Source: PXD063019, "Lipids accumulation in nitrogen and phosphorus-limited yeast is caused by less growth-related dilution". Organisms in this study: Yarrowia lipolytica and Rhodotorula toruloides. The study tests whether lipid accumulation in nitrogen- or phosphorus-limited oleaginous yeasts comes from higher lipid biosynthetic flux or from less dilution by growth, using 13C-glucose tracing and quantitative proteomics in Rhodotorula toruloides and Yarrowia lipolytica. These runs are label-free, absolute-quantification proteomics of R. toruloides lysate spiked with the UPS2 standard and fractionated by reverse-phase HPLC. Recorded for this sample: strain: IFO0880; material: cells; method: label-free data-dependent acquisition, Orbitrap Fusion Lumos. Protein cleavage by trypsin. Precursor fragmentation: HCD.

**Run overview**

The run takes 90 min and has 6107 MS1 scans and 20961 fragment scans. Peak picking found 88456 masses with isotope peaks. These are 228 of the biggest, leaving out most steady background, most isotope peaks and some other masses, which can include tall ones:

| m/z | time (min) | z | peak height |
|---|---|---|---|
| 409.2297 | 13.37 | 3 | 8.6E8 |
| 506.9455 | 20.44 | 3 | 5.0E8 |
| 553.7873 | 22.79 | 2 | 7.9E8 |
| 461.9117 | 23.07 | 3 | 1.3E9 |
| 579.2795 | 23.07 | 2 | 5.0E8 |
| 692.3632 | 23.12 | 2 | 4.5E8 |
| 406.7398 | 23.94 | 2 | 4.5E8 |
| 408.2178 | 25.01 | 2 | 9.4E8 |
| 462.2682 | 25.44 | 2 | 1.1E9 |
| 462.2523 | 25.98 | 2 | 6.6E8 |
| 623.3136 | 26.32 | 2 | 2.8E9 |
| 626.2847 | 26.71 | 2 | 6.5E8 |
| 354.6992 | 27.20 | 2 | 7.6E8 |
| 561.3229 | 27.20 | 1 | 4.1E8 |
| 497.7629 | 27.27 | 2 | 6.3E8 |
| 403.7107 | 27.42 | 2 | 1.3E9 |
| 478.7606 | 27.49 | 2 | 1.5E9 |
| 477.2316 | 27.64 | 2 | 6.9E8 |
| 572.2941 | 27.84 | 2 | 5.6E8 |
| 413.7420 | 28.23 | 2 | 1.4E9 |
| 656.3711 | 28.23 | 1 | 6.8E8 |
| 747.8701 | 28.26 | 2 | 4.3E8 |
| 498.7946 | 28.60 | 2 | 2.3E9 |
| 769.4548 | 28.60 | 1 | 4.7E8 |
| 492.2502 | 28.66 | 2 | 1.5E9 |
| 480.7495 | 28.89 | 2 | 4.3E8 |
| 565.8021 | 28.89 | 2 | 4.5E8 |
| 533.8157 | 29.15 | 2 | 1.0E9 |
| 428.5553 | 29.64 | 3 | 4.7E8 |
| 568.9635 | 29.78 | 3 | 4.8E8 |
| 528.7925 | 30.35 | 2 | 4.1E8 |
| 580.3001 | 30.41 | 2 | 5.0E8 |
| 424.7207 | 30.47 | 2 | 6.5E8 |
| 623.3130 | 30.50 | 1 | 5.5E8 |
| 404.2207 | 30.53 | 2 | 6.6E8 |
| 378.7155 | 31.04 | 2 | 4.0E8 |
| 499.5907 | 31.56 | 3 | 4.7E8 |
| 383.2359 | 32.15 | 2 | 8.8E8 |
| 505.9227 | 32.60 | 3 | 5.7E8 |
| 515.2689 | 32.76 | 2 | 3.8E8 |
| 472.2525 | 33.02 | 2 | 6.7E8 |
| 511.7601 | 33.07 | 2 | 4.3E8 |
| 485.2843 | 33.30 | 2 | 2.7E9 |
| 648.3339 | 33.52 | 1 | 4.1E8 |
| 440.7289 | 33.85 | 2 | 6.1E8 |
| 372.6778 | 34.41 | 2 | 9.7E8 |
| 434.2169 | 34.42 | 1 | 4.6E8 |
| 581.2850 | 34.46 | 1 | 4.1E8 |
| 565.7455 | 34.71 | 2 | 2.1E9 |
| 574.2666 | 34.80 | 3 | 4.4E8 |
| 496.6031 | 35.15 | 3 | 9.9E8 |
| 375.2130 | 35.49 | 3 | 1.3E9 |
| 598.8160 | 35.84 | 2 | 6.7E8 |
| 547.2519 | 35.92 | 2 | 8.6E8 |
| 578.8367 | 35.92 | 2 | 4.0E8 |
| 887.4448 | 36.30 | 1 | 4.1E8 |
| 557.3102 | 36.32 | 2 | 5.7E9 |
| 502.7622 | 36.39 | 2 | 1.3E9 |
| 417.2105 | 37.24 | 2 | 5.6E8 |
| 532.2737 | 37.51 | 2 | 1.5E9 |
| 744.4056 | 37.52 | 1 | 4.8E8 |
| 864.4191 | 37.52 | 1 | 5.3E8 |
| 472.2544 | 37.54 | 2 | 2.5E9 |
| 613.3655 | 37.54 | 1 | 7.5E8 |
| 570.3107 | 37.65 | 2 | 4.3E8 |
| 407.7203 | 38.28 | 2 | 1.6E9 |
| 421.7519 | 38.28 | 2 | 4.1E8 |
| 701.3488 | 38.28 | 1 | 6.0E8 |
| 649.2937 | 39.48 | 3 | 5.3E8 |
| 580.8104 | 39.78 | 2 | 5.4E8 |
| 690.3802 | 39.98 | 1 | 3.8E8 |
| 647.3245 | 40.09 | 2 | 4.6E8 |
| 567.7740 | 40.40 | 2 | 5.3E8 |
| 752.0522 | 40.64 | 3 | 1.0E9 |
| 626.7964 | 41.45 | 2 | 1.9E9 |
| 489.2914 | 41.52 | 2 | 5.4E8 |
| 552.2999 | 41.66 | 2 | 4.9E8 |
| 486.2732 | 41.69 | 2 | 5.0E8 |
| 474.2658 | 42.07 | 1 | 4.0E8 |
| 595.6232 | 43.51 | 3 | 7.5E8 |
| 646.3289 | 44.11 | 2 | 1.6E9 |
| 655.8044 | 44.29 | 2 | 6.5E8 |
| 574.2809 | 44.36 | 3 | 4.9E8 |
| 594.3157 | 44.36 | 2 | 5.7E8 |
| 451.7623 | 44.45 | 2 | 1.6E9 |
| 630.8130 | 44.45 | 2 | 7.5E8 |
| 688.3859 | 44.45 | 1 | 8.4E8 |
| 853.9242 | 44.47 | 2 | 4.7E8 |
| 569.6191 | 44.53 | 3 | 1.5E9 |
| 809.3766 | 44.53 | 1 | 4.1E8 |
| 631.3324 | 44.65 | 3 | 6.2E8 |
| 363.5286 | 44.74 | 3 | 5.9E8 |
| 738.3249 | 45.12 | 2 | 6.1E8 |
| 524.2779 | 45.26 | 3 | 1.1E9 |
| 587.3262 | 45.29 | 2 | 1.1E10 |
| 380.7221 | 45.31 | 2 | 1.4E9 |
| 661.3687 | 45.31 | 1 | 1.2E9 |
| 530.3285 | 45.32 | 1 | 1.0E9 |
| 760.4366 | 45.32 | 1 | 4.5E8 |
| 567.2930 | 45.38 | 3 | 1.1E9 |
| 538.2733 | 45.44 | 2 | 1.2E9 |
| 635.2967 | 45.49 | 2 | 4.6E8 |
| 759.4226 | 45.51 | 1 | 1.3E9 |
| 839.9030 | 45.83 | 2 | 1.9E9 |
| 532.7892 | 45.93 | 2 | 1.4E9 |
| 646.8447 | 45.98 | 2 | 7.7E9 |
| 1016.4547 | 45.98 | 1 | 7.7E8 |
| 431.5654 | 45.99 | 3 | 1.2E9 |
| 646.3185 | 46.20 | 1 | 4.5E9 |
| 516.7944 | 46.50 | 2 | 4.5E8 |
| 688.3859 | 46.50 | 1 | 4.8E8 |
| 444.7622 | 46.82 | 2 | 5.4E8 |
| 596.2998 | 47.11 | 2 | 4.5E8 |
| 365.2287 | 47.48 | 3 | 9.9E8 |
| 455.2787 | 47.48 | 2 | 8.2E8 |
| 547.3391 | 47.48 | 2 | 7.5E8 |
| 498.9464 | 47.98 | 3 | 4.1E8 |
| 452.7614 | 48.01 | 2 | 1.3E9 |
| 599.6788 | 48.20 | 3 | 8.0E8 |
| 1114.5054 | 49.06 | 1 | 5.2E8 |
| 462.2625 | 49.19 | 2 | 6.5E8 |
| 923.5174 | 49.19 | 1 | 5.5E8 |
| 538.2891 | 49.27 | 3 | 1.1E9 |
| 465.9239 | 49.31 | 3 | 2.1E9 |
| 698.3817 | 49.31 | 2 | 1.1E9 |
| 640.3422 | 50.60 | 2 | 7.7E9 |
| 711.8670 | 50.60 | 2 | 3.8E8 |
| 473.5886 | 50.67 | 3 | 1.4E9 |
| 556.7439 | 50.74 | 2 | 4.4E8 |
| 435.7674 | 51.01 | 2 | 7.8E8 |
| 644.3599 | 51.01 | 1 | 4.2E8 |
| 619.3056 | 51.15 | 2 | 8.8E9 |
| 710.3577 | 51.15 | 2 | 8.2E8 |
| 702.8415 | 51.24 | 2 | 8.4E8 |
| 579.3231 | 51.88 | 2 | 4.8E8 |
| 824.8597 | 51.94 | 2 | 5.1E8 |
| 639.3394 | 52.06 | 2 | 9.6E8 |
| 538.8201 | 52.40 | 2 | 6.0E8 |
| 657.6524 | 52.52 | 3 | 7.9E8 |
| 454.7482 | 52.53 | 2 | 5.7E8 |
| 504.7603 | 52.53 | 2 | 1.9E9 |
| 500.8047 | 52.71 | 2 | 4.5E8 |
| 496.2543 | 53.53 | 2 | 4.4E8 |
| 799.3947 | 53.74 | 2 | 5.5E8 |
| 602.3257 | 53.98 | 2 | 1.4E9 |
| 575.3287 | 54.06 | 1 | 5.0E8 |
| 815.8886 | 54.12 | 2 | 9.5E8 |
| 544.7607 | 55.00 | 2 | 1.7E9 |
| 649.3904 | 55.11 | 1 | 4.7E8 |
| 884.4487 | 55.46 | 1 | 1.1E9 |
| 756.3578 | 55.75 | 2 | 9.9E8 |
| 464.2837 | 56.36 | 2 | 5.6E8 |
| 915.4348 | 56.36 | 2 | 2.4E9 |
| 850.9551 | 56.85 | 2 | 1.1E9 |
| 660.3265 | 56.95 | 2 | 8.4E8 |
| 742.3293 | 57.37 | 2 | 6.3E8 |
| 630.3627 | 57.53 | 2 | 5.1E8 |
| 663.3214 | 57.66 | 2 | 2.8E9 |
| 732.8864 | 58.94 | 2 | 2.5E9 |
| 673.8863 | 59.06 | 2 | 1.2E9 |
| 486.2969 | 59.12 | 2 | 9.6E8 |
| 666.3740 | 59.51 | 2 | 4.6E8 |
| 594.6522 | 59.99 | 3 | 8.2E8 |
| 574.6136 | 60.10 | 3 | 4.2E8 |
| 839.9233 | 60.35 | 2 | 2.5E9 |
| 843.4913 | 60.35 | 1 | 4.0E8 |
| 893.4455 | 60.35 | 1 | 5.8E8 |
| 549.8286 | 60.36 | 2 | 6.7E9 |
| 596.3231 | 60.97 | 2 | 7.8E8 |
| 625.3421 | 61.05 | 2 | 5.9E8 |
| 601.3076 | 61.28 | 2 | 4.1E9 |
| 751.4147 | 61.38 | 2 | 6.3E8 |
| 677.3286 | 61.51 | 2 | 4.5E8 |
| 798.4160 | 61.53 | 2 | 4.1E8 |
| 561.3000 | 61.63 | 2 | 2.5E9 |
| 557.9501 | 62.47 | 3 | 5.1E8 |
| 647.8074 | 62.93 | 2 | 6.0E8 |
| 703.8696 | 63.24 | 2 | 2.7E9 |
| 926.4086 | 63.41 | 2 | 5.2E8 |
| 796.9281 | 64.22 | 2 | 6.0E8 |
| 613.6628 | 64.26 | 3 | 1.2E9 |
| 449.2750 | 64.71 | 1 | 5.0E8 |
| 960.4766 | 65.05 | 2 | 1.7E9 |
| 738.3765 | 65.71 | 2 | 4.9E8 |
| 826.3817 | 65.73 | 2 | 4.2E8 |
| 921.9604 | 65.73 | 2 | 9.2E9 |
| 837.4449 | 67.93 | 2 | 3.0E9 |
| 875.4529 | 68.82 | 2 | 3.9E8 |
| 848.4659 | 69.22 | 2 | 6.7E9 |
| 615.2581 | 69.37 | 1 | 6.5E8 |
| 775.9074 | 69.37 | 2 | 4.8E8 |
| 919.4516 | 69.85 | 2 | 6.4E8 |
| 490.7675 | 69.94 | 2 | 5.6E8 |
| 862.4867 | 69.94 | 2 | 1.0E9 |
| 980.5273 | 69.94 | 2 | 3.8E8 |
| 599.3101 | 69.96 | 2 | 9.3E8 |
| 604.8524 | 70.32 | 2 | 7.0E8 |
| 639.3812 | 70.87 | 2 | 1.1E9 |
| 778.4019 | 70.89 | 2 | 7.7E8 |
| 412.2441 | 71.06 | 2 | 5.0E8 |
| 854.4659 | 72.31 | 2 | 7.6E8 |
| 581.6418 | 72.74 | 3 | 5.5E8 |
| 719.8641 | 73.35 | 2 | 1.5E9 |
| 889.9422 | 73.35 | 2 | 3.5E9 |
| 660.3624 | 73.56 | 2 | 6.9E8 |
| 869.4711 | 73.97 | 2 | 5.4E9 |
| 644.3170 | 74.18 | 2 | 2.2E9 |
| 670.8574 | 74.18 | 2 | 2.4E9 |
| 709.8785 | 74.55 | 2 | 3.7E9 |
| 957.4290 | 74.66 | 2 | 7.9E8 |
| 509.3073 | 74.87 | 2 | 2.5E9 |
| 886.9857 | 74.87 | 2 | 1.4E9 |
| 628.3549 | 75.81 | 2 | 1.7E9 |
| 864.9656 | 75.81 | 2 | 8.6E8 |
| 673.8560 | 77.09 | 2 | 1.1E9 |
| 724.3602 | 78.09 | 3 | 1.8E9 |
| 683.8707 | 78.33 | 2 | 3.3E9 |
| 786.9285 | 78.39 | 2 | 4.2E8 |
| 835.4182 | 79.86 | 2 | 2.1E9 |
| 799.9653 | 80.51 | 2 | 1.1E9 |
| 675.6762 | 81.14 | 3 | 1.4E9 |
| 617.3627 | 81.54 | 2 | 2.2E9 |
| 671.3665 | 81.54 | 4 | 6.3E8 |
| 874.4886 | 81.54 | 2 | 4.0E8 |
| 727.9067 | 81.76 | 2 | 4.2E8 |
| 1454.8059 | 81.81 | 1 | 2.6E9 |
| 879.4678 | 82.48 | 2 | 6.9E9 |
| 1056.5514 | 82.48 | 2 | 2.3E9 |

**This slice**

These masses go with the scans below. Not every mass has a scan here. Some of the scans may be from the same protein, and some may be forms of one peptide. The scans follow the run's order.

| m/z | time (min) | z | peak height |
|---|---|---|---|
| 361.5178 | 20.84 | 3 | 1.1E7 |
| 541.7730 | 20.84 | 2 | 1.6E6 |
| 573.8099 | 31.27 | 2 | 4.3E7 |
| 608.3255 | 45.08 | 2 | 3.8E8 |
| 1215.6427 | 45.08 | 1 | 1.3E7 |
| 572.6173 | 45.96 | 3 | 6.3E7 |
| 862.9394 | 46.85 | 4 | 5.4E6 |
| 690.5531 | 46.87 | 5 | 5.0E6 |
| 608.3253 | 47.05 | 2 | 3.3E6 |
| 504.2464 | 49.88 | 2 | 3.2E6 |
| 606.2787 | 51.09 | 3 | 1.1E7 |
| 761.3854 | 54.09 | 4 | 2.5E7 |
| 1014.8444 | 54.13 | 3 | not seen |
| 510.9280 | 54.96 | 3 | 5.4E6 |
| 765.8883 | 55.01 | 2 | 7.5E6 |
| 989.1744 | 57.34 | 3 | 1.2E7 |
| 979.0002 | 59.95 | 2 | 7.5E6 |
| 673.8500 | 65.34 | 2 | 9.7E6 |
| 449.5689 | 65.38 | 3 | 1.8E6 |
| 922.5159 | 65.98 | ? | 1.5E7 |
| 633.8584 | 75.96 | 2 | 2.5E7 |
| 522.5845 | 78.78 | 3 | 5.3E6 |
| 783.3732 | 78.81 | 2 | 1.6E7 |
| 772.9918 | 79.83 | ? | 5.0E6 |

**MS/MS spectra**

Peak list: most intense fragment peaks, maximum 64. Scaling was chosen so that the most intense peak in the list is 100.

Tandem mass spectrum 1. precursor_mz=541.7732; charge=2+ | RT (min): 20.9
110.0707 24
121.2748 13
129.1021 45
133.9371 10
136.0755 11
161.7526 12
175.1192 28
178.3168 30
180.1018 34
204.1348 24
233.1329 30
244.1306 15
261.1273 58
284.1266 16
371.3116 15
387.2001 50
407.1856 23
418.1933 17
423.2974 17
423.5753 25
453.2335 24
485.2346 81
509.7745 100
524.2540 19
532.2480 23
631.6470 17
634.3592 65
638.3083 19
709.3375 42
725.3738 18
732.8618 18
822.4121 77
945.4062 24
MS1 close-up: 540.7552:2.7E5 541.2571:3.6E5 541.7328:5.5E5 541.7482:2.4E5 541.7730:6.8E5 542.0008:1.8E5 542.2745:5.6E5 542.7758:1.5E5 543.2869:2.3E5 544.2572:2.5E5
Best candidate: IM(+15.99)LANHPDR
Chance of being right: 99%
Protein: Mitochondrial import inner membrane translocase subunit TIM14 (RHTO0S_03e01684g, A0A061ALJ9)
Matched peaks: 509.7745: parent-CH4SO++ | 485.2346: y8++ | 822.4121: y7 | 261.1273: b2 | 387.2001: y3 | 709.3375: y6 | 233.1329: a2 | 175.1192: y1 | 110.0707: Imm-H | 453.2335: y8-CH4SO++ | 524.2540: y4 | 638.3083: y5

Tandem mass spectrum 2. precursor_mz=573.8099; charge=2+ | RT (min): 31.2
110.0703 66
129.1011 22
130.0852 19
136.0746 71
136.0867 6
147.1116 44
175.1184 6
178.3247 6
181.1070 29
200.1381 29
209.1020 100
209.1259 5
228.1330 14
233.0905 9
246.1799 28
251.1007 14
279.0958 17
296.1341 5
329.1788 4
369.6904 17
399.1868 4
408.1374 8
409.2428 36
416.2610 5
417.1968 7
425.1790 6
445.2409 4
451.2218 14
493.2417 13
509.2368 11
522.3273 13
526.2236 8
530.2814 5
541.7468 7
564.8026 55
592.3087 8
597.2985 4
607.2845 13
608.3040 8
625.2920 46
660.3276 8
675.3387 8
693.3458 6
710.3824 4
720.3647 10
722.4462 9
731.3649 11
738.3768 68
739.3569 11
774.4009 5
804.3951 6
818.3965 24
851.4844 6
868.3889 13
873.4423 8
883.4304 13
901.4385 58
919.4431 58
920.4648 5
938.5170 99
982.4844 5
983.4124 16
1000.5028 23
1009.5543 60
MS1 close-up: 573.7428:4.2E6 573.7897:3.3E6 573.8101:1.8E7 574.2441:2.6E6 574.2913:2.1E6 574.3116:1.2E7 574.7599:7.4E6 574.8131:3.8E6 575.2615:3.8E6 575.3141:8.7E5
Best candidate: HASETVIYVK
Chance of being right: 99%
Protein: protein kinase C (FGENESH: predicted gene_14.205, A0A0K3CMC6)
Matched peaks: 209.1020: b2 | 938.5170: y8 | 136.0746: Imm-Y | 738.3768: b7 | 110.0703: Imm-H | 1009.5543: y9 | 901.4385: b8 | 564.8026: parent-H2O++ | 625.2920: b6 | 147.1116: y1 | 409.2428: y3 | 181.1070: a2 | 246.1799: y2 | 1000.5028: b9 | 129.1011: y1-H2O | 130.0852: y1-NH3 | 369.6904: b7++ | 451.2218: b8++ | 607.2845: b6-H2O | 522.3273: y4 | 883.4304: b8-H2O | 720.3647: b7-H2O | 722.4462: y6 | 526.2236: b5 | 873.4423: a8 | 417.1968: internal-SETV | 425.1790: b4 | 851.4844: y7 | 296.1341: b3 | 597.2985: a6 | 710.3824: a7
Further peaks fit a co-eluting peptide: YDEM(+15.99)VSQMK, charge 2, m/z 573.74; its peaks: 279.0958: b2 | 408.1374: b3 | 493.2417: y4 | 592.3087: y5 | 868.3889: y7 | 983.4124: y8

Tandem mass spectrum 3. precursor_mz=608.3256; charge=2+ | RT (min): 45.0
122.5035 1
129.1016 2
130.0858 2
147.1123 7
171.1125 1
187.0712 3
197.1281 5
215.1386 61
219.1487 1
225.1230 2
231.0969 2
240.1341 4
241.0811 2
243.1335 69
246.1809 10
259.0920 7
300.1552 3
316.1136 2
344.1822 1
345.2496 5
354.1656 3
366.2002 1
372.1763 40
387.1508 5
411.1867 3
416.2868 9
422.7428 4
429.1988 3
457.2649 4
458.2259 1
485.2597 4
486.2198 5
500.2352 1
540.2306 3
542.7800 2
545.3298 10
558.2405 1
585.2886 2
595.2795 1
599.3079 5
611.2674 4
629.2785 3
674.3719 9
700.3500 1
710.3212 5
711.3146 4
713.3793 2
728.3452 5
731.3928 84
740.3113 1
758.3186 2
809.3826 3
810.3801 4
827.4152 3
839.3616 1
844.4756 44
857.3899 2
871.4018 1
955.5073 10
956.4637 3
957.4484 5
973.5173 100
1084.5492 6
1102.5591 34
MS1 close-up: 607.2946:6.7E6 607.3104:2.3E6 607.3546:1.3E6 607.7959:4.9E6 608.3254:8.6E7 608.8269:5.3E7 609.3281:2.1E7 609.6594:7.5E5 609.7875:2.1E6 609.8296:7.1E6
Best candidate: IEELGEEAVVK
Chance of being right: 99%
Protein: RHTO0S01e14246g1_1 (RHTO0S_01e14246g, A0A061AEV6)
Matched peaks: 973.5173: y9 | 731.3928: y7 | 243.1335: b2 | 215.1386: a2 | 844.4756: y8 | 372.1763: b3 | 1102.5591: y10 | 545.3298: y5 | 955.5073: y9-H2O | 246.1809: y2 | 674.3719: y6 | 416.2868: y4 | 147.1123: y1 | 259.0920: internal-EE | 1084.5492: y10-H2O | 387.1508: internal-GEEA | 345.2496: y3 | 485.2597: b4 | 422.7428: y8++ | 457.2649: a4 | 354.1656: b3-H2O | 187.0712: internal-GE | 300.1552: internal-ELG | 429.1988: internal-EELG | 241.0811: internal-EE-H2O | 316.1136: internal-GEE | 129.1016: y1-H2O | 130.0858: y1-NH3 | 225.1230: b2-H2O | 231.0969: internal-EE-CO | 542.7800: y10-H2O++ | 713.3793: y7-H2O | 344.1822: a3 | 871.4018: b8 | 366.2002: y7++ | 171.1125: internal-LG

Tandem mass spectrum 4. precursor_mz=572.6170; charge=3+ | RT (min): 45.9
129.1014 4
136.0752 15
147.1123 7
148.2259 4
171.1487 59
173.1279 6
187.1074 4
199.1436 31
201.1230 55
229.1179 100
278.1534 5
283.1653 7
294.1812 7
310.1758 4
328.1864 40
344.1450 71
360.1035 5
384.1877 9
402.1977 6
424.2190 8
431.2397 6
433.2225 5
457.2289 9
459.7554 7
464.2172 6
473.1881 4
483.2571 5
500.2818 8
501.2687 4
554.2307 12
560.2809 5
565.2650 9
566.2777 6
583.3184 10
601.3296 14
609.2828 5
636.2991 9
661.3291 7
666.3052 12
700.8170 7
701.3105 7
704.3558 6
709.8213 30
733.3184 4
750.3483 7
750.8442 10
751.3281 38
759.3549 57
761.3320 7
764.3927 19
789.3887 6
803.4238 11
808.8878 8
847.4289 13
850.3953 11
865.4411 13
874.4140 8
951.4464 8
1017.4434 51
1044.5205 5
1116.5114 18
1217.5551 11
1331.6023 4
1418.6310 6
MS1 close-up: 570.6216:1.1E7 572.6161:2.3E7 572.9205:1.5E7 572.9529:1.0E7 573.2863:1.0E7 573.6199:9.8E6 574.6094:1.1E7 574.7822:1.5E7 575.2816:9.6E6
Best candidate: VVVSNTVC(+125.05)QTEHFK
Chance of being right: 99%
Protein: ribose-phosphate diphosphokinase (RHTO0S_04e01794g, A0A061AWN5)
Matched peaks: 171.1487: a2 | 759.3549: y12++ | 1017.4434: y7 | 199.1436: b2 | 709.8213: y11++ | 1116.5114: y8 | 666.3052: y10++ | 1217.5551: y9 | 750.8442: y12-NH3++ | 808.8878: y13++ | 661.3291: y5 | 701.3105: y11-NH3++ | 294.1812: y2 | 750.3483: y12-H2O++ | 700.8170: y11-H2O++ | 147.1123: y1 | 1418.6310: y11 | 789.3887: y6 | 402.1977: internal-VSNT | 431.2397: y3 | 560.2809: y4 | 609.2828: y9++ | 1331.6023: y10 | 129.1014: y1-H2O

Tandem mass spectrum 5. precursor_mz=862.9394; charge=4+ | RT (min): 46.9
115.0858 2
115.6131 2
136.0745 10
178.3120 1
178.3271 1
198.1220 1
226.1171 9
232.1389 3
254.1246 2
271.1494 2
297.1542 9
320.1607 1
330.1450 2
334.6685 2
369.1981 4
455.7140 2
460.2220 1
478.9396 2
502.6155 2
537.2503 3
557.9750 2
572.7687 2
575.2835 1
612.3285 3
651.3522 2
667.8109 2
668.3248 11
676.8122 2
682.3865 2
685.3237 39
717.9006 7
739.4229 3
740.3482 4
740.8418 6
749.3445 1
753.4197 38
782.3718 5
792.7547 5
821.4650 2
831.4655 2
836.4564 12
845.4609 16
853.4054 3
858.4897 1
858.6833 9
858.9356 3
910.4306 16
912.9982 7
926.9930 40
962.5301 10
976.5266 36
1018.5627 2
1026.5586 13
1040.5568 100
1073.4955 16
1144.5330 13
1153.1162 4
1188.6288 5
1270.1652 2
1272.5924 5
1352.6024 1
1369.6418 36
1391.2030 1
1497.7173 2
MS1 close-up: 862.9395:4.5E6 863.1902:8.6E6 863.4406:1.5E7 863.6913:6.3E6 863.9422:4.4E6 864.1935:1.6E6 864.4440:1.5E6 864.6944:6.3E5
Best candidate: NRPLPSRPPPPPGAAPSYVQPQAYGANPAMHGR
Chance of being right: 99%
Protein: protein kinase C (FGENESH: predicted gene_14.205, A0A0K3CMC6)
Matched peaks: 1040.5568: b20++ | 926.9930: b18++ | 685.3237: y13++ | 753.4197: b15++ | 1369.6418: y13 | 976.5266: b19++ | 910.4306: y9 | 1073.4955: y10 | 845.4609: b17++ | 1144.5330: y11 | 836.4564: b17-H2O++ | 668.3248: y6 | 136.0745: Imm-Y | 226.1171: internal-QP | 858.6833: parent-NH3++++ | 297.1542: internal-PQA | 717.9006: b14++ | 740.8418: y14-NH3++ | 782.3718: y7 | 1188.6288: b23++ | 1272.5924: y12 | 792.7547: b23+++ | 1153.1162: b22++ | 369.1981: y3 | 858.9356: parent-NH3++++ M+1 | 853.4054: y8 | 537.2503: y10++ | 232.1389: y2 | 502.6155: b15+++ | 572.7687: y11++ | 271.1494: b2 | 676.8122: y13-NH3++ | 682.3865: b13++ | 1497.7173: y14 | 455.7140: y9++ | 334.6685: y6++ | 821.4650: b7 | 478.9396: b14+++ | 1270.1652: b24++ | 651.3522: b19+++ | 254.1246: b2-NH3 | 1352.6024: y13-NH3 | 1391.2030: b27++ | 575.2835: internal-PSYVQ | 749.3445: y14++ | 198.1220: internal-QP-CO | 460.2220: internal-PQAY

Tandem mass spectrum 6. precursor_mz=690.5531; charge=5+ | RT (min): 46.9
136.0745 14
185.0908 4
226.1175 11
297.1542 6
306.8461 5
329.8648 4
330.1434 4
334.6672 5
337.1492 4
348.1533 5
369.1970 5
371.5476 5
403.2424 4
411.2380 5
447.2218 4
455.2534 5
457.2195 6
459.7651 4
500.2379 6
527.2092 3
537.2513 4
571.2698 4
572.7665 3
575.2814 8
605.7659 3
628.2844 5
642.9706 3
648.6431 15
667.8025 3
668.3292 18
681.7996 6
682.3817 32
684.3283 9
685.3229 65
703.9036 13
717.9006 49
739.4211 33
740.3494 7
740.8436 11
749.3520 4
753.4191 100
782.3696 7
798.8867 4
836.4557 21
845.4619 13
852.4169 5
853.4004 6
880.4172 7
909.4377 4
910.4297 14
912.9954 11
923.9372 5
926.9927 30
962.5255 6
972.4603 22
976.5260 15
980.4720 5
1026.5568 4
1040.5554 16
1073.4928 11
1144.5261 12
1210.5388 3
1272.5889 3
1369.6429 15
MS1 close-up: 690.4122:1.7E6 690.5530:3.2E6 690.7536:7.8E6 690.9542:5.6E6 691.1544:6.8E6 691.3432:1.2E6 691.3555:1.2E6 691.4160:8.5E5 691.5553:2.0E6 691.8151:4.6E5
Same neutral mass as scan 5, at another charge and at about the same time. Shared peaks include scan 5's y10, y10++, y11, y11++, y12, y13, y13++ and y14++.
Best candidate: NRPLPSRPPPPPGAAPSYVQPQAYGANPAMHGR
Chance of being right: 99%
Protein: protein kinase C (FGENESH: predicted gene_14.205, A0A0K3CMC6)
Matched peaks: 753.4191: b15++ | 685.3229: y13++ | 717.9006: b14++ | 682.3817: b13++ | 926.9927: b18++ | 972.4603: y18++ | 836.4557: b17-H2O++ | 668.3292: y6 | 1040.5554: b20++ | 976.5260: b19++ | 648.6431: y18+++ | 1369.6429: y13 | 136.0745: Imm-Y | 910.4297: y9 | 845.4619: b17++ | 1144.5261: y11 | 1073.4928: y10 | 740.8436: y14-NH3++ | 226.1175: internal-QP | 575.2814: internal-PSYVQ | 880.4172: y16++ | 782.3696: y7 | 297.1542: internal-PQA | 853.4004: y8 | 500.2379: y4 | 457.2195: y13+++ | 411.2380: b7++ | 334.6672: y6++ | 923.9372: y17++ | 348.1533: internal-PSY | 306.8461: b8+++ | 455.2534: b13+++ | 369.1970: y3 | 371.5476: b10+++ | 628.2844: y12-NH3++ | 330.1434: internal-PSY-H2O | 798.8867: y15++ | 537.2513: y10++ | 447.2218: internal-PSYV | 749.3520: y14++ | 185.0908: internal-PS | 571.2698: y5 | 459.7651: b8++ | 572.7665: y11++ | 1272.5889: y12

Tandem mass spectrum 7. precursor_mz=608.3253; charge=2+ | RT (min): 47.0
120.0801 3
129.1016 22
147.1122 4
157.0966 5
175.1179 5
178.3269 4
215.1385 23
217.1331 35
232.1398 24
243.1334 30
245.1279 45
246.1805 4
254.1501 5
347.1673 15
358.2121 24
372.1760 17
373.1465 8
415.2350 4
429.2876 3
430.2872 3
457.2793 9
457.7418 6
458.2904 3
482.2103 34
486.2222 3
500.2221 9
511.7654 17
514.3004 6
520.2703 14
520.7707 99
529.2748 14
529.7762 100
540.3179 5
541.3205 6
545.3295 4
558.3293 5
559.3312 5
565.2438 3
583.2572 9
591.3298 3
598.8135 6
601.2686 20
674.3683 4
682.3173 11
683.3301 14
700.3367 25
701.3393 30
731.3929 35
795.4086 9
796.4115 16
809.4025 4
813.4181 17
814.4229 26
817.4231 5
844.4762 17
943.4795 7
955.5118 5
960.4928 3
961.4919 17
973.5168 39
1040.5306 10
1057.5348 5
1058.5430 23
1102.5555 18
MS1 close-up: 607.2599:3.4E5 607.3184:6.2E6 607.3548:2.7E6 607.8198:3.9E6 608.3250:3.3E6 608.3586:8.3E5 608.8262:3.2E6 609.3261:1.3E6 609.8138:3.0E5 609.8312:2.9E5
Same precursor as scan 3, but 2 min later. Recurring here: scan 3's y1, y2, y5, y6, y7, y8, y9 and y10.
Best candidate: IEELGEEAVVK
Chance of being right: 99%
Protein: RHTO0S01e14246g1_1 (RHTO0S_01e14246g, A0A061AEV6)
Matched peaks: 973.5168: y9 | 731.3929: y7 | 243.1334: b2 | 215.1385: a2 | 129.1016: y1-H2O | 1102.5555: y10 | 372.1760: b3 | 844.4762: y8 | 955.5118: y9-H2O | 147.1122: y1 | 674.3683: y6 | 545.3295: y5 | 246.1805: y2

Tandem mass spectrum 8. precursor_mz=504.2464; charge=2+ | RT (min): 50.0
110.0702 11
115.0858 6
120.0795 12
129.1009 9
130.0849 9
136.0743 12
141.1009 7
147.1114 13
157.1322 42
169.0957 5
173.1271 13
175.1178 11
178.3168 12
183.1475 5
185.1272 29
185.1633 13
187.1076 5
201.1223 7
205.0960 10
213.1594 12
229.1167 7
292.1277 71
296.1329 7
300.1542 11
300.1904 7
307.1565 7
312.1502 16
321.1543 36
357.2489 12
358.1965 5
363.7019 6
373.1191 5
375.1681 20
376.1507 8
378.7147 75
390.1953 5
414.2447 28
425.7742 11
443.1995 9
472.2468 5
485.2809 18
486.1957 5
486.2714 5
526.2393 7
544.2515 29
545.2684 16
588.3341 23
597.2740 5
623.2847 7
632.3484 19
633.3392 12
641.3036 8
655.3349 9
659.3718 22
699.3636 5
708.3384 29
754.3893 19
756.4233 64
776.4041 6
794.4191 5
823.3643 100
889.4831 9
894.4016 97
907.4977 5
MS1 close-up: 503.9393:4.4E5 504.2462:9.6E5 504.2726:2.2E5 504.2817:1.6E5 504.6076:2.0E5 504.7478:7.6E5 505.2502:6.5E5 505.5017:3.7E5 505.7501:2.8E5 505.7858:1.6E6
Best candidate: IADYGLC(+125.05)K
Chance of being right: 99%
Protein: protein kinase C (FGENESH: predicted gene_14.205, A0A0K3CMC6)
Matched peaks: 823.3643: y6 | 894.4016: y7 | 157.1322: a2 | 708.3384: y5 | 185.1272: b2 | 375.1681: y2 | 545.2684: y4 | 147.1114: y1 | 136.0743: Imm-Y | 300.1542: b3 | 130.0849: y1-NH3 | 129.1009: y1-H2O

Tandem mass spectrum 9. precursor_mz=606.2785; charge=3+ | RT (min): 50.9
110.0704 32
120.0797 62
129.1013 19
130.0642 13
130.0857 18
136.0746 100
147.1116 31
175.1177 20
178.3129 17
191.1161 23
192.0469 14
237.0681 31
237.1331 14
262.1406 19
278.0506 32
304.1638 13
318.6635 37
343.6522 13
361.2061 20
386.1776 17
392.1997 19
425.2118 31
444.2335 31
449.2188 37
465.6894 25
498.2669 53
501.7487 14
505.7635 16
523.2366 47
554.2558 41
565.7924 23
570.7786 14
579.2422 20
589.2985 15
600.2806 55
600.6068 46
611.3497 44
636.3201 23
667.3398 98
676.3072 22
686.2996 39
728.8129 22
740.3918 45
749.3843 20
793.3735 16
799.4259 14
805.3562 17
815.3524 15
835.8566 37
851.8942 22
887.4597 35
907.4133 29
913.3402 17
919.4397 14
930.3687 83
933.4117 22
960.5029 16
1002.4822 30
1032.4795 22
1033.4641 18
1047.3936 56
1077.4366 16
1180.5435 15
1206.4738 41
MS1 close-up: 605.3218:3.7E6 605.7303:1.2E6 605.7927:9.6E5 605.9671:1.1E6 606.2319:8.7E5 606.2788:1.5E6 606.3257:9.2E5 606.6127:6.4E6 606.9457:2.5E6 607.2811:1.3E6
Best candidate: NDRWNEDFEIHVDK
Chance of being right: 99%
Protein: protein kinase C (FGENESH: predicted gene_14.205, A0A0K3CMC6)
Matched peaks: 930.3687: b7 | 120.0797: Imm-F | 600.2806: parent-H2O+++ | 498.2669: y4 | 600.6068: parent-NH3+++ | 740.3918: y6 | 611.3497: y5 | 1206.4738: b9 | 686.2996: b5 | 835.8566: b13++ | 887.4597: y7 | 110.0704: Imm-H | 147.1116: y1 | 444.2335: y7++ | 1002.4822: y8 | 465.6894: b7++ | 851.8942: y13++ | 728.8129: b11++ | 361.2061: y3 | 129.1013: y1-H2O | 262.1406: y2 | 130.0857: y1-NH3 | 913.3402: b7-NH3 | 386.1776: b3 | 1077.4366: b8 | 815.3524: b6 | 501.7487: y8++ | 237.1331: internal-HV | 343.6522: b5++

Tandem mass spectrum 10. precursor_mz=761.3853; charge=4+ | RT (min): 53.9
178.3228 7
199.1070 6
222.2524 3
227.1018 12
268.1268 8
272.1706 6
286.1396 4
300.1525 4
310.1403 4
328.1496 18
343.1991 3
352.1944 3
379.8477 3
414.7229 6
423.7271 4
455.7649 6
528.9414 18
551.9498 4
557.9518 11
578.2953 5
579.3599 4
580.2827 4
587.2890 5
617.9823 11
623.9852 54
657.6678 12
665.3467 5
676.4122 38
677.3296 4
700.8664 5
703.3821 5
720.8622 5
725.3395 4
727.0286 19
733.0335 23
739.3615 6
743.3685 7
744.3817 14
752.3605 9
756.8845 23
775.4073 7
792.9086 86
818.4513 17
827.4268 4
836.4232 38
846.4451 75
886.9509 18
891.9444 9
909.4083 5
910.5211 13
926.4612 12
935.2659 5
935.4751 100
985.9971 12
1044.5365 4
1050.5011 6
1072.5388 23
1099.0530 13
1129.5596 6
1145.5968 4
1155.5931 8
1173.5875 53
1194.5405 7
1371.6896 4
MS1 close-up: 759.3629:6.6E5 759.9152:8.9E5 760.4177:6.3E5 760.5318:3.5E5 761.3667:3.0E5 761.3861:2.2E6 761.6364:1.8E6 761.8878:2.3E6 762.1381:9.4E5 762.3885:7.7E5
Best candidate: RPFSLSSAPETPTSPSASSSSAPHPPPLPR
Chance of being right: 99%
Protein: Chloride channel protein (FGENESH: predicted gene_6.310, A0A0K3CG23)
Matched peaks: 935.4751: y19++ | 792.9086: y16++ | 846.4451: b8 | 623.9852: y19+++ | 1173.5875: b11 | 676.4122: y6 | 836.4232: y17++ | 1072.5388: b10 | 756.8845: parent-H2O++++ | 733.0335: y22+++ | 328.1496: internal-PET | 886.9509: y18++ | 528.9414: y16+++ | 818.4513: a8 | 744.3817: y15++ | 1099.0530: y22++ | 910.5211: y8 | 985.9971: y20++ | 657.6678: y20+++ | 227.1018: internal-PE | 557.9518: y17+++ | 268.1268: internal-PTS-H2O | 775.4073: b7 | 455.7649: y8++ | 414.7229: b8-H2O++ | 272.1706: y2 | 199.1070: internal-TP | 665.3467: y13++ | 700.8664: y14++ | 578.2953: b11-H2O++ | 720.8622: b14-H2O++ | 1145.5968: a11 | 579.3599: y5 | 827.4268: y17-H2O++ | 300.1525: internal-TPT | 310.1403: internal-PET-H2O | 286.1396: internal-PTS | 1371.6896: b13 | 423.7271: b8++

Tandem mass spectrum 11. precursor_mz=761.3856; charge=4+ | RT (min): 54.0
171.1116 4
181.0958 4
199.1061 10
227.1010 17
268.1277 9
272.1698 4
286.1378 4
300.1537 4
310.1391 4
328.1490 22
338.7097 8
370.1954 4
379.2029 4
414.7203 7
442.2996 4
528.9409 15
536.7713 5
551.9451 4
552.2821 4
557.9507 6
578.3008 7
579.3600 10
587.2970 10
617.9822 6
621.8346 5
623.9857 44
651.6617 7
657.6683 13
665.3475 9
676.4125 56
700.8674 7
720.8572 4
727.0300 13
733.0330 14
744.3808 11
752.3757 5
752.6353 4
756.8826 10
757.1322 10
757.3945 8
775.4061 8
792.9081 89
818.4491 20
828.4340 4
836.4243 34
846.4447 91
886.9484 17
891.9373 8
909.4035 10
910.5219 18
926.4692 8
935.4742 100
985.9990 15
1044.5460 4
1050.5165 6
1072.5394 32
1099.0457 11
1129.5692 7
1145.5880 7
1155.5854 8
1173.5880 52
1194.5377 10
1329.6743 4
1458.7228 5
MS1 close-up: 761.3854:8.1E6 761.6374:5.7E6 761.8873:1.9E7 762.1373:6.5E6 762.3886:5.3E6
Same precursor as scan 10 and at about the same time. The peaks in common include that scan's y17+++, y18++, y19++, y19+++, y20++, y20+++, y22++ and y22+++.
Best candidate: RPFSLSSAPETPTSPSASSSSAPHPPPLPR
Chance of being right: 99%
Protein: Chloride channel protein (FGENESH: predicted gene_6.310, A0A0K3CG23)
Matched peaks: 935.4742: y19++ | 846.4447: b8 | 792.9081: y16++ | 676.4125: y6 | 1173.5880: b11 | 623.9857: y19+++ | 836.4243: y17++ | 1072.5394: b10 | 328.1490: internal-PET | 818.4491: a8 | 910.5219: y8 | 886.9484: y18++ | 227.1010: internal-PE | 528.9409: y16+++ | 985.9990: y20++ | 733.0330: y22+++ | 657.6683: y20+++ | 744.3808: y15++ | 1099.0457: y22++ | 199.1061: internal-TP | 579.3600: y5 | 587.2970: b11++ | 756.8826: parent-H2O++++ | 757.1322: parent-NH3++++ | 665.3475: y13++ | 268.1277: internal-PTS-H2O | 757.3945: b7-H2O | 775.4061: b7 | 1155.5854: b11-H2O | 926.4692: b9-NH3 | 891.9373: b18-H2O++ | 338.7097: y6++ | 700.8674: y14++ | 414.7203: b8-H2O++ | 1145.5880: a11 | 1050.5165: y21++ | 557.9507: y17+++ | 1458.7228: b14 | 536.7713: b10++ | 621.8346: y12++ | 310.1391: internal-PET-H2O | 1044.5460: a10 | 828.4340: b8-H2O | 181.0958: internal-TP-H2O | 379.2029: b7-H2O++ | 171.1116: internal-TP-CO | 720.8572: b14-H2O++ | 300.1537: internal-TPT | 272.1698: y2 | 286.1378: internal-PTS

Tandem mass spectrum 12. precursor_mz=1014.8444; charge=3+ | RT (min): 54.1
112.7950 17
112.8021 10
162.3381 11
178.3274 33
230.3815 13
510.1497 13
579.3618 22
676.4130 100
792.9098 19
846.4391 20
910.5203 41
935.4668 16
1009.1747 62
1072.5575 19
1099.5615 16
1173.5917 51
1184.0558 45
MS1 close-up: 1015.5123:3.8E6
The same neutral mass as scan 10, in a different charge state and at about the same time. The peaks in common include that scan's b8, b10, b11, y5, y6, y8, y16++ and y19++.
Best candidate: RPFSLSSAPETPTSPSASSSSAPHPPPLPR
Chance of being right: 60%
Protein: Chloride channel protein (FGENESH: predicted gene_6.310, A0A0K3CG23), if the peptide is right
Matched peaks: 676.4130: y6 | 1009.1747: parent-NH3+++ | 1173.5917: b11 | 1184.0558: b24++ | 910.5203: y8 | 579.3618: y5 | 846.4391: b8 | 792.9098: y16++ | 1072.5575: b10 | 935.4668: y19++

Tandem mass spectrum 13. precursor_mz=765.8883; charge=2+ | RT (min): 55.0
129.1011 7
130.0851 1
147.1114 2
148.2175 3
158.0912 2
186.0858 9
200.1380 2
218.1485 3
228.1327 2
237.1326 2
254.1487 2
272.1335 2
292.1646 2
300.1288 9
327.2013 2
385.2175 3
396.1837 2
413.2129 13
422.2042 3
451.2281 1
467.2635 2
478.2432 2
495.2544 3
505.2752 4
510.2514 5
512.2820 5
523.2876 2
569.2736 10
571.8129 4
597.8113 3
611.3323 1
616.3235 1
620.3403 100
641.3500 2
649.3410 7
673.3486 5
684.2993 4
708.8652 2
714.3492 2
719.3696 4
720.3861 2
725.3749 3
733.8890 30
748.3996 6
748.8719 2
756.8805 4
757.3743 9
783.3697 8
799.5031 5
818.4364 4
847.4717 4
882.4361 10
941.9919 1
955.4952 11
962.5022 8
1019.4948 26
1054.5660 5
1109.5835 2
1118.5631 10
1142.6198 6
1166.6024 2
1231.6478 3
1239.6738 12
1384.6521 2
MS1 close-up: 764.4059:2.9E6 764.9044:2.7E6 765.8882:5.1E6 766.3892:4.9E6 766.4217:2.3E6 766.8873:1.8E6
Best candidate: NANLVHVVDFGM(+15.99)AK
Chance of being right: 99%
Protein: non-specific serine/threonine protein kinase (RHTO0S_07e09274g, A0A061B054)
Matched peaks: 733.8890: parent-CH4SO++ | 1019.4948: y9 | 413.2129: b4 | 955.4952: y9-CH4SO | 569.2736: y5 | 1118.5631: y10 | 882.4361: y8 | 757.3743: parent-NH3++ | 300.1288: b3 | 186.0858: b2 | 783.3697: y7 | 962.5022: b9 | 129.1011: y1-H2O | 649.3410: b6 | 748.3996: b7 | 1054.5660: y10-CH4SO | 673.3486: y12++ | 512.2820: b5 | 510.2514: y9++ | 684.2993: y6 | 818.4364: y8-CH4SO | 505.2752: y5-CH4SO | 719.3696: y7-CH4SO | 847.4717: b8 | 756.8805: parent-H2O++ | 385.2175: a4 | 218.1485: y2 | 1231.6478: y11 | 495.2544: b5-NH3 | 422.2042: y4 | 708.8652: y13++ | 158.0912: a2 | 237.1326: internal-VH | 1166.6024: b11 | 272.1335: a3 | 147.1114: y1 | 228.1327: internal-NL | 641.3500: y12-CH4SO++ | 327.2013: internal-NLV | 396.1837: b4-NH3 | 1384.6521: b13 | 1109.5835: b10 | 200.1380: y2-H2O | 451.2281: internal-HVVD | 130.0851: y1-NH3 | 616.3235: y11++

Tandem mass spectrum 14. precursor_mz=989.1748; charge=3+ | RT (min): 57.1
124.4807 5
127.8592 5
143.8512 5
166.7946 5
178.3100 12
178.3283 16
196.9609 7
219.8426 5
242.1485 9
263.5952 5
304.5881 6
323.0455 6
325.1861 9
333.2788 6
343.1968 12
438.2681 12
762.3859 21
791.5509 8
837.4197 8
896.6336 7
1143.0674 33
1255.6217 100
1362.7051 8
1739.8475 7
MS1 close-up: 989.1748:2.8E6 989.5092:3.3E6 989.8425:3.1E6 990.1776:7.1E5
Best candidate: IQTIPQPPQTPTSAYGQRPPVPAYDSR
Chance of being right: 60%
Protein: protein kinase C (FGENESH: predicted gene_14.205, A0A0K3CMC6), if the peptide is right
Matched peaks: 1255.6217: y23++ | 1143.0674: y21++ | 438.2681: b4-H2O | 343.1968: b3 | 242.1485: b2 | 325.1861: b3-H2O

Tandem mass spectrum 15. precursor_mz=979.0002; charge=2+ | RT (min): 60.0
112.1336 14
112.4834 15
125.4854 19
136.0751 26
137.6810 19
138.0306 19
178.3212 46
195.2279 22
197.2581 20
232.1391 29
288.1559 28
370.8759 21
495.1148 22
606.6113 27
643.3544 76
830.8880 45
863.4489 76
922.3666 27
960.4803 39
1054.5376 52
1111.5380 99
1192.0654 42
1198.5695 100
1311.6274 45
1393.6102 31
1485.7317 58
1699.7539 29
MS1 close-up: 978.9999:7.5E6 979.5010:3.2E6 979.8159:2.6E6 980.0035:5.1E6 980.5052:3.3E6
Best candidate: SSLLASSLSGPAQDPTNVGR
Chance of being right: 90%
Protein: Chloride channel protein (FGENESH: predicted gene_6.310, A0A0K3CG23)
Matched peaks: 1198.5695: y12 | 1111.5380: y11 | 643.3544: y6 | 1485.7317: y15 | 1054.5376: y10 | 232.1391: y2 | 288.1559: b3

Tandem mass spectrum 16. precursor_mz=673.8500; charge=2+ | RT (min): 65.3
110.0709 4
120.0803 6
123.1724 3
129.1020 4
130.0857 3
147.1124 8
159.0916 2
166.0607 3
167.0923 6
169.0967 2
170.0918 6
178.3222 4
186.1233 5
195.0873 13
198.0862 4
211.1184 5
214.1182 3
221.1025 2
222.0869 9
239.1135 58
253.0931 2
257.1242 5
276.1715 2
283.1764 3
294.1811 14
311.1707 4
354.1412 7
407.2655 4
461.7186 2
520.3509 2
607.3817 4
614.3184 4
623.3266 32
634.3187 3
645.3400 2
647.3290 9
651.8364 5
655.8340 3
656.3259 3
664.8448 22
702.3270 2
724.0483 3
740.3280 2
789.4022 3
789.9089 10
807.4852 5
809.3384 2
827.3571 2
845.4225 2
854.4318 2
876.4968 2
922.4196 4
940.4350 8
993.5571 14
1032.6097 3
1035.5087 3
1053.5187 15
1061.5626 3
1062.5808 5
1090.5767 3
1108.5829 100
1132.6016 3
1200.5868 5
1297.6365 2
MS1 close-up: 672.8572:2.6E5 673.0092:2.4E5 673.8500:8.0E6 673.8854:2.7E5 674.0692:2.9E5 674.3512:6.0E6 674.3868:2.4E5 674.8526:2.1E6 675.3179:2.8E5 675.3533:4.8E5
Best candidate: THN(+0.98)GESISLLFK
Chance of being right: 99%
Protein: ribose-phosphate diphosphokinase (RHTO0S_04e01794g, A0A061AWN5)
Matched peaks: 1108.5829: y10 | 239.1135: b2 | 623.3266: y11++ | 664.8448: parent-H2O++ | 1053.5187: b10 | 294.1811: y2 | 993.5571: y9 | 940.4350: b9 | 147.1124: y1 | 354.1412: b3 | 120.0803: Imm-F | 211.1184: a2 | 1200.5868: b11 | 129.1020: y1-H2O | 407.2655: y3 | 607.3817: y5 | 110.0709: Imm-H | 614.3184: y11-H2O++ | 922.4196: b9-H2O | 130.0857: y1-NH3 | 1090.5767: y10-H2O | 1035.5087: b10-H2O | 221.1025: b2-H2O | 253.0931: internal-HN(+0.98) | 520.3509: y4 | 461.7186: b9-H2O++ | 827.3571: b8 | 276.1715: y2-H2O | 740.3280: b7 | 809.3384: b8-H2O

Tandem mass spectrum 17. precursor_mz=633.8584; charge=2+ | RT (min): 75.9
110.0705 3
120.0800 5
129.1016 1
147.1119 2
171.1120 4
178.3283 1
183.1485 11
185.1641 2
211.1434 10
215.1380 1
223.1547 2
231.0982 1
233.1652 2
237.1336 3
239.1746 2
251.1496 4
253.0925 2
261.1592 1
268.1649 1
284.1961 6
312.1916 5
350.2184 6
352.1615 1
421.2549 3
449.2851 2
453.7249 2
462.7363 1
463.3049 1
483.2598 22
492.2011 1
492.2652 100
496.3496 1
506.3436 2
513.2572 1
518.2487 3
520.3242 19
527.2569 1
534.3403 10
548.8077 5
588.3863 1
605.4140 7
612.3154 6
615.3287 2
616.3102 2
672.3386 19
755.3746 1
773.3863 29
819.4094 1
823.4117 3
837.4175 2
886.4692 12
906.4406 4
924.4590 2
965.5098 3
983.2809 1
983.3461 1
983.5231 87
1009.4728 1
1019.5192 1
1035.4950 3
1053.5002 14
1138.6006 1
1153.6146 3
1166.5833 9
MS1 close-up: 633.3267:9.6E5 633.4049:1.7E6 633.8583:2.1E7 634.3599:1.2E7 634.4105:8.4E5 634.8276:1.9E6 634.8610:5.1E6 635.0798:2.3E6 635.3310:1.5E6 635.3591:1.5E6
Best candidate: LGIPLTPC(+125.05)TVK
Chance of being right: 99%
Protein: ribose-phosphate diphosphokinase (RHTO0S_04e01794g, A0A061AWN5)
Matched peaks: 492.2652: y8++ | 983.5231: y8 | 773.3863: y6 | 483.2598: y8-H2O++ | 672.3386: y5 | 886.4692: y7 | 183.1485: internal-IP-CO | 211.1434: internal-IP | 284.1961: b3 | 312.1916: internal-PLT | 548.8077: y9++ | 171.1120: b2 | 965.5098: y8-H2O | 147.1119: y1 | 268.1649: internal-GIP | 755.3746: y6-H2O | 215.1380: internal-LT | 129.1016: y1-H2O

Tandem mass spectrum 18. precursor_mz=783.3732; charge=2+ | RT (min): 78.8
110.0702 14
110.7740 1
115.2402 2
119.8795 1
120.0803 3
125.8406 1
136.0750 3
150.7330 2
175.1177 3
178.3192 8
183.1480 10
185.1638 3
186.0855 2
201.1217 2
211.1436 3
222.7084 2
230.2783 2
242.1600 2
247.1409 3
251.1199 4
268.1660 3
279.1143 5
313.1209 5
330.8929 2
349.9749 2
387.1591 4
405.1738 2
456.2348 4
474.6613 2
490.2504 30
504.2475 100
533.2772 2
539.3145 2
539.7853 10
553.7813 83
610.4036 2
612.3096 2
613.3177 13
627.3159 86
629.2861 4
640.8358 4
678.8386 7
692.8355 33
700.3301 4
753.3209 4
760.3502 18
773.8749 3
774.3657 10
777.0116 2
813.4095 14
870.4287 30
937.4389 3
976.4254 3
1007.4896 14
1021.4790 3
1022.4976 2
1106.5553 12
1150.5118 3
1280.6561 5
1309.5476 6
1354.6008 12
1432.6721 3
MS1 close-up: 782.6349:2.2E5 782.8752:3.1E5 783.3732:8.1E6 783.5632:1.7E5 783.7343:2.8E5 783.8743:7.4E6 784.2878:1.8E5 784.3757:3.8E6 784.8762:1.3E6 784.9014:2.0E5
Best candidate: RDDLEALGHVFMY
Chance of being right: 99%
Protein: non-specific serine/threonine protein kinase (RHTO0S_07e09274g, A0A061B054)
Matched peaks: 504.2475: b9++ | 627.3159: b11++ | 553.7813: b10++ | 692.8355: b12++ | 870.4287: b8 | 1007.4896: b9 | 813.4095: b7 | 110.0702: Imm-H | 1106.5553: b10 | 774.3657: parent-H2O++ | 279.1143: internal-FM | 313.1209: y2 | 251.1199: internal-FM-CO | 629.2861: b5 | 387.1591: b3 | 700.3301: b6 | 120.0803: Imm-F | 136.0750: Imm-Y

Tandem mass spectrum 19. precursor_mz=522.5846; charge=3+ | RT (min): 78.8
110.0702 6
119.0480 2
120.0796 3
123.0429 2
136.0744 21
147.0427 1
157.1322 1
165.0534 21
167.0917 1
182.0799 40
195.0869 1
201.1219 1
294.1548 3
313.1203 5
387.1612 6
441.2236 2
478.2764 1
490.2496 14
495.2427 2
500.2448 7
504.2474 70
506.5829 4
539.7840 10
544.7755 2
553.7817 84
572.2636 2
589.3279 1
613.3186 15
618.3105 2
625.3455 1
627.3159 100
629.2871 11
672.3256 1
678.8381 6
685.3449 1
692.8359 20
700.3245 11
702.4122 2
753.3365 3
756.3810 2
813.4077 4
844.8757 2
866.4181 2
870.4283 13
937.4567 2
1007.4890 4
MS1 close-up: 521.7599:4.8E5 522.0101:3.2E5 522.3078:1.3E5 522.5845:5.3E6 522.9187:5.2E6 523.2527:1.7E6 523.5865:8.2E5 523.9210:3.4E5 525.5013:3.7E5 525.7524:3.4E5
Same neutral mass as scan 18, in a different charge state and at about the same time. The peaks in common include scan 18's b7, b8, b9, b9++, b10++, b11++, b12++ and y2.
Best candidate: RDDLEALGHVFMY
Chance of being right: 99%
Protein: non-specific serine/threonine protein kinase (RHTO0S_07e09274g, A0A061B054)
Matched peaks: 627.3159: b11++ | 553.7817: b10++ | 504.2474: b9++ | 182.0799: y1 | 136.0744: Imm-Y | 692.8359: b12++ | 870.4283: b8 | 629.2871: b5 | 700.3245: b6 | 500.2448: b4 | 110.0702: Imm-H | 387.1612: b3 | 313.1203: y2 | 1007.4890: b9 | 813.4077: b7 | 753.3365: y6 | 120.0796: Imm-F | 294.1548: internal-GHV | 937.4567: y8 | 544.7755: b10-H2O++ | 618.3105: b11-H2O++ | 866.4181: y7 | 441.2236: internal-GHVF | 495.2427: b9-H2O++ | 672.3256: a6 | 195.0869: internal-GH | 167.0917: internal-GH-CO

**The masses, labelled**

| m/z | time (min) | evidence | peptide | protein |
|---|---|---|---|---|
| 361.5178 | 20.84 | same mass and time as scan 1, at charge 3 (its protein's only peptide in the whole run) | IM(+15.99)LANHPDR | Mitochondrial import inner membrane translocase subunit TIM14 (A0A061ALJ9) (rests on one peptide) |
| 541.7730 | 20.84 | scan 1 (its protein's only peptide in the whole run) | IM(+15.99)LANHPDR | Mitochondrial import inner membrane translocase subunit TIM14 (A0A061ALJ9) (rests on one peptide) |
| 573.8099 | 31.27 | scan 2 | HASETVIYVK | protein kinase C (A0A0K3CMC6) |
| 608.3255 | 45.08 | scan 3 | IEELGEEAVVK | RHTO0S01e14246g1_1 (A0A061AEV6) |
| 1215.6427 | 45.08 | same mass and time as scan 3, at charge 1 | IEELGEEAVVK | RHTO0S01e14246g1_1 (A0A061AEV6) |
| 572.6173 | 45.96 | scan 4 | VVVSNTVC(+125.05)QTEHFK | ribose-phosphate diphosphokinase (A0A061AWN5) |
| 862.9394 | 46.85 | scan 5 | NRPLPSRPPPPPGAAPSYVQPQAYGANPAMHGR | protein kinase C (A0A0K3CMC6) |
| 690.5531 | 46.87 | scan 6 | NRPLPSRPPPPPGAAPSYVQPQAYGANPAMHGR | protein kinase C (A0A0K3CMC6) |
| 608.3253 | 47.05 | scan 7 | IEELGEEAVVK | RHTO0S01e14246g1_1 (A0A061AEV6) |
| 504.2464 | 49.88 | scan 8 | IADYGLC(+125.05)K | protein kinase C (A0A0K3CMC6) |
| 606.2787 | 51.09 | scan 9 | NDRWNEDFEIHVDK | protein kinase C (A0A0K3CMC6) |
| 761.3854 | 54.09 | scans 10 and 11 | RPFSLSSAPETPTSPSASSSSAPHPPPLPR | Chloride channel protein (A0A0K3CG23) |
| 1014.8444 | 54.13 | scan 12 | RPFSLSSAPETPTSPSASSSSAPHPPPLPR (uncertain) | Chloride channel protein (A0A0K3CG23), if the peptide is right |
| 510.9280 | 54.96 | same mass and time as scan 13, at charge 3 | NANLVHVVDFGM(+15.99)AK | non-specific serine/threonine protein kinase (A0A061B054) |
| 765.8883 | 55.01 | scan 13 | NANLVHVVDFGM(+15.99)AK | non-specific serine/threonine protein kinase (A0A061B054) |
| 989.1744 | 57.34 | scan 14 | IQTIPQPPQTPTSAYGQRPPVPAYDSR (uncertain) | protein kinase C (A0A0K3CMC6), if the peptide is right |
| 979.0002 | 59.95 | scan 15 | SSLLASSLSGPAQDPTNVGR | Chloride channel protein (A0A0K3CG23) |
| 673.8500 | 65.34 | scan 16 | THN(+0.98)GESISLLFK | ribose-phosphate diphosphokinase (A0A061AWN5) |
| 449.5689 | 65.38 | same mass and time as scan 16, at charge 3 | THN(+0.98)GESISLLFK | ribose-phosphate diphosphokinase (A0A061AWN5) |
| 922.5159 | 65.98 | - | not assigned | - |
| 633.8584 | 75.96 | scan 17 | LGIPLTPC(+125.05)TVK | ribose-phosphate diphosphokinase (A0A061AWN5) |
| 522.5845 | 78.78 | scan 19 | RDDLEALGHVFMY | non-specific serine/threonine protein kinase (A0A061B054) |
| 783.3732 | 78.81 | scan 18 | RDDLEALGHVFMY | non-specific serine/threonine protein kinase (A0A061B054) |
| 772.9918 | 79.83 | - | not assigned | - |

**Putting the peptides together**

- Scans 2, 5, 6, 8 and 9: 4 peptides of protein kinase C (FGENESH: predicted gene_14.205, A0A0K3CMC6). These scans cover residues 585-617, 775-784, 798-811 and 1530-1537 of its 1715 residues. Scan 14 may belong here too.
- Scans 4, 16 and 17: 3 peptides of ribose-phosphate diphosphokinase (RHTO0S_04e01794g, A0A061AWN5). These scans cover residues 26-36, 329-342 and 364-375 of its 375 residues.
- Scans 10, 11 and 15: 2 peptides of Chloride channel protein (FGENESH: predicted gene_6.310, A0A0K3CG23). These scans cover residues 217-246 and 249-268 of its 1632 residues. Scan 12 may belong here too.
- Scans 13, 18 and 19: 2 peptides of non-specific serine/threonine protein kinase (RHTO0S_07e09274g, A0A061B054). These scans cover residues 159-172 and 211-223 of its 514 residues.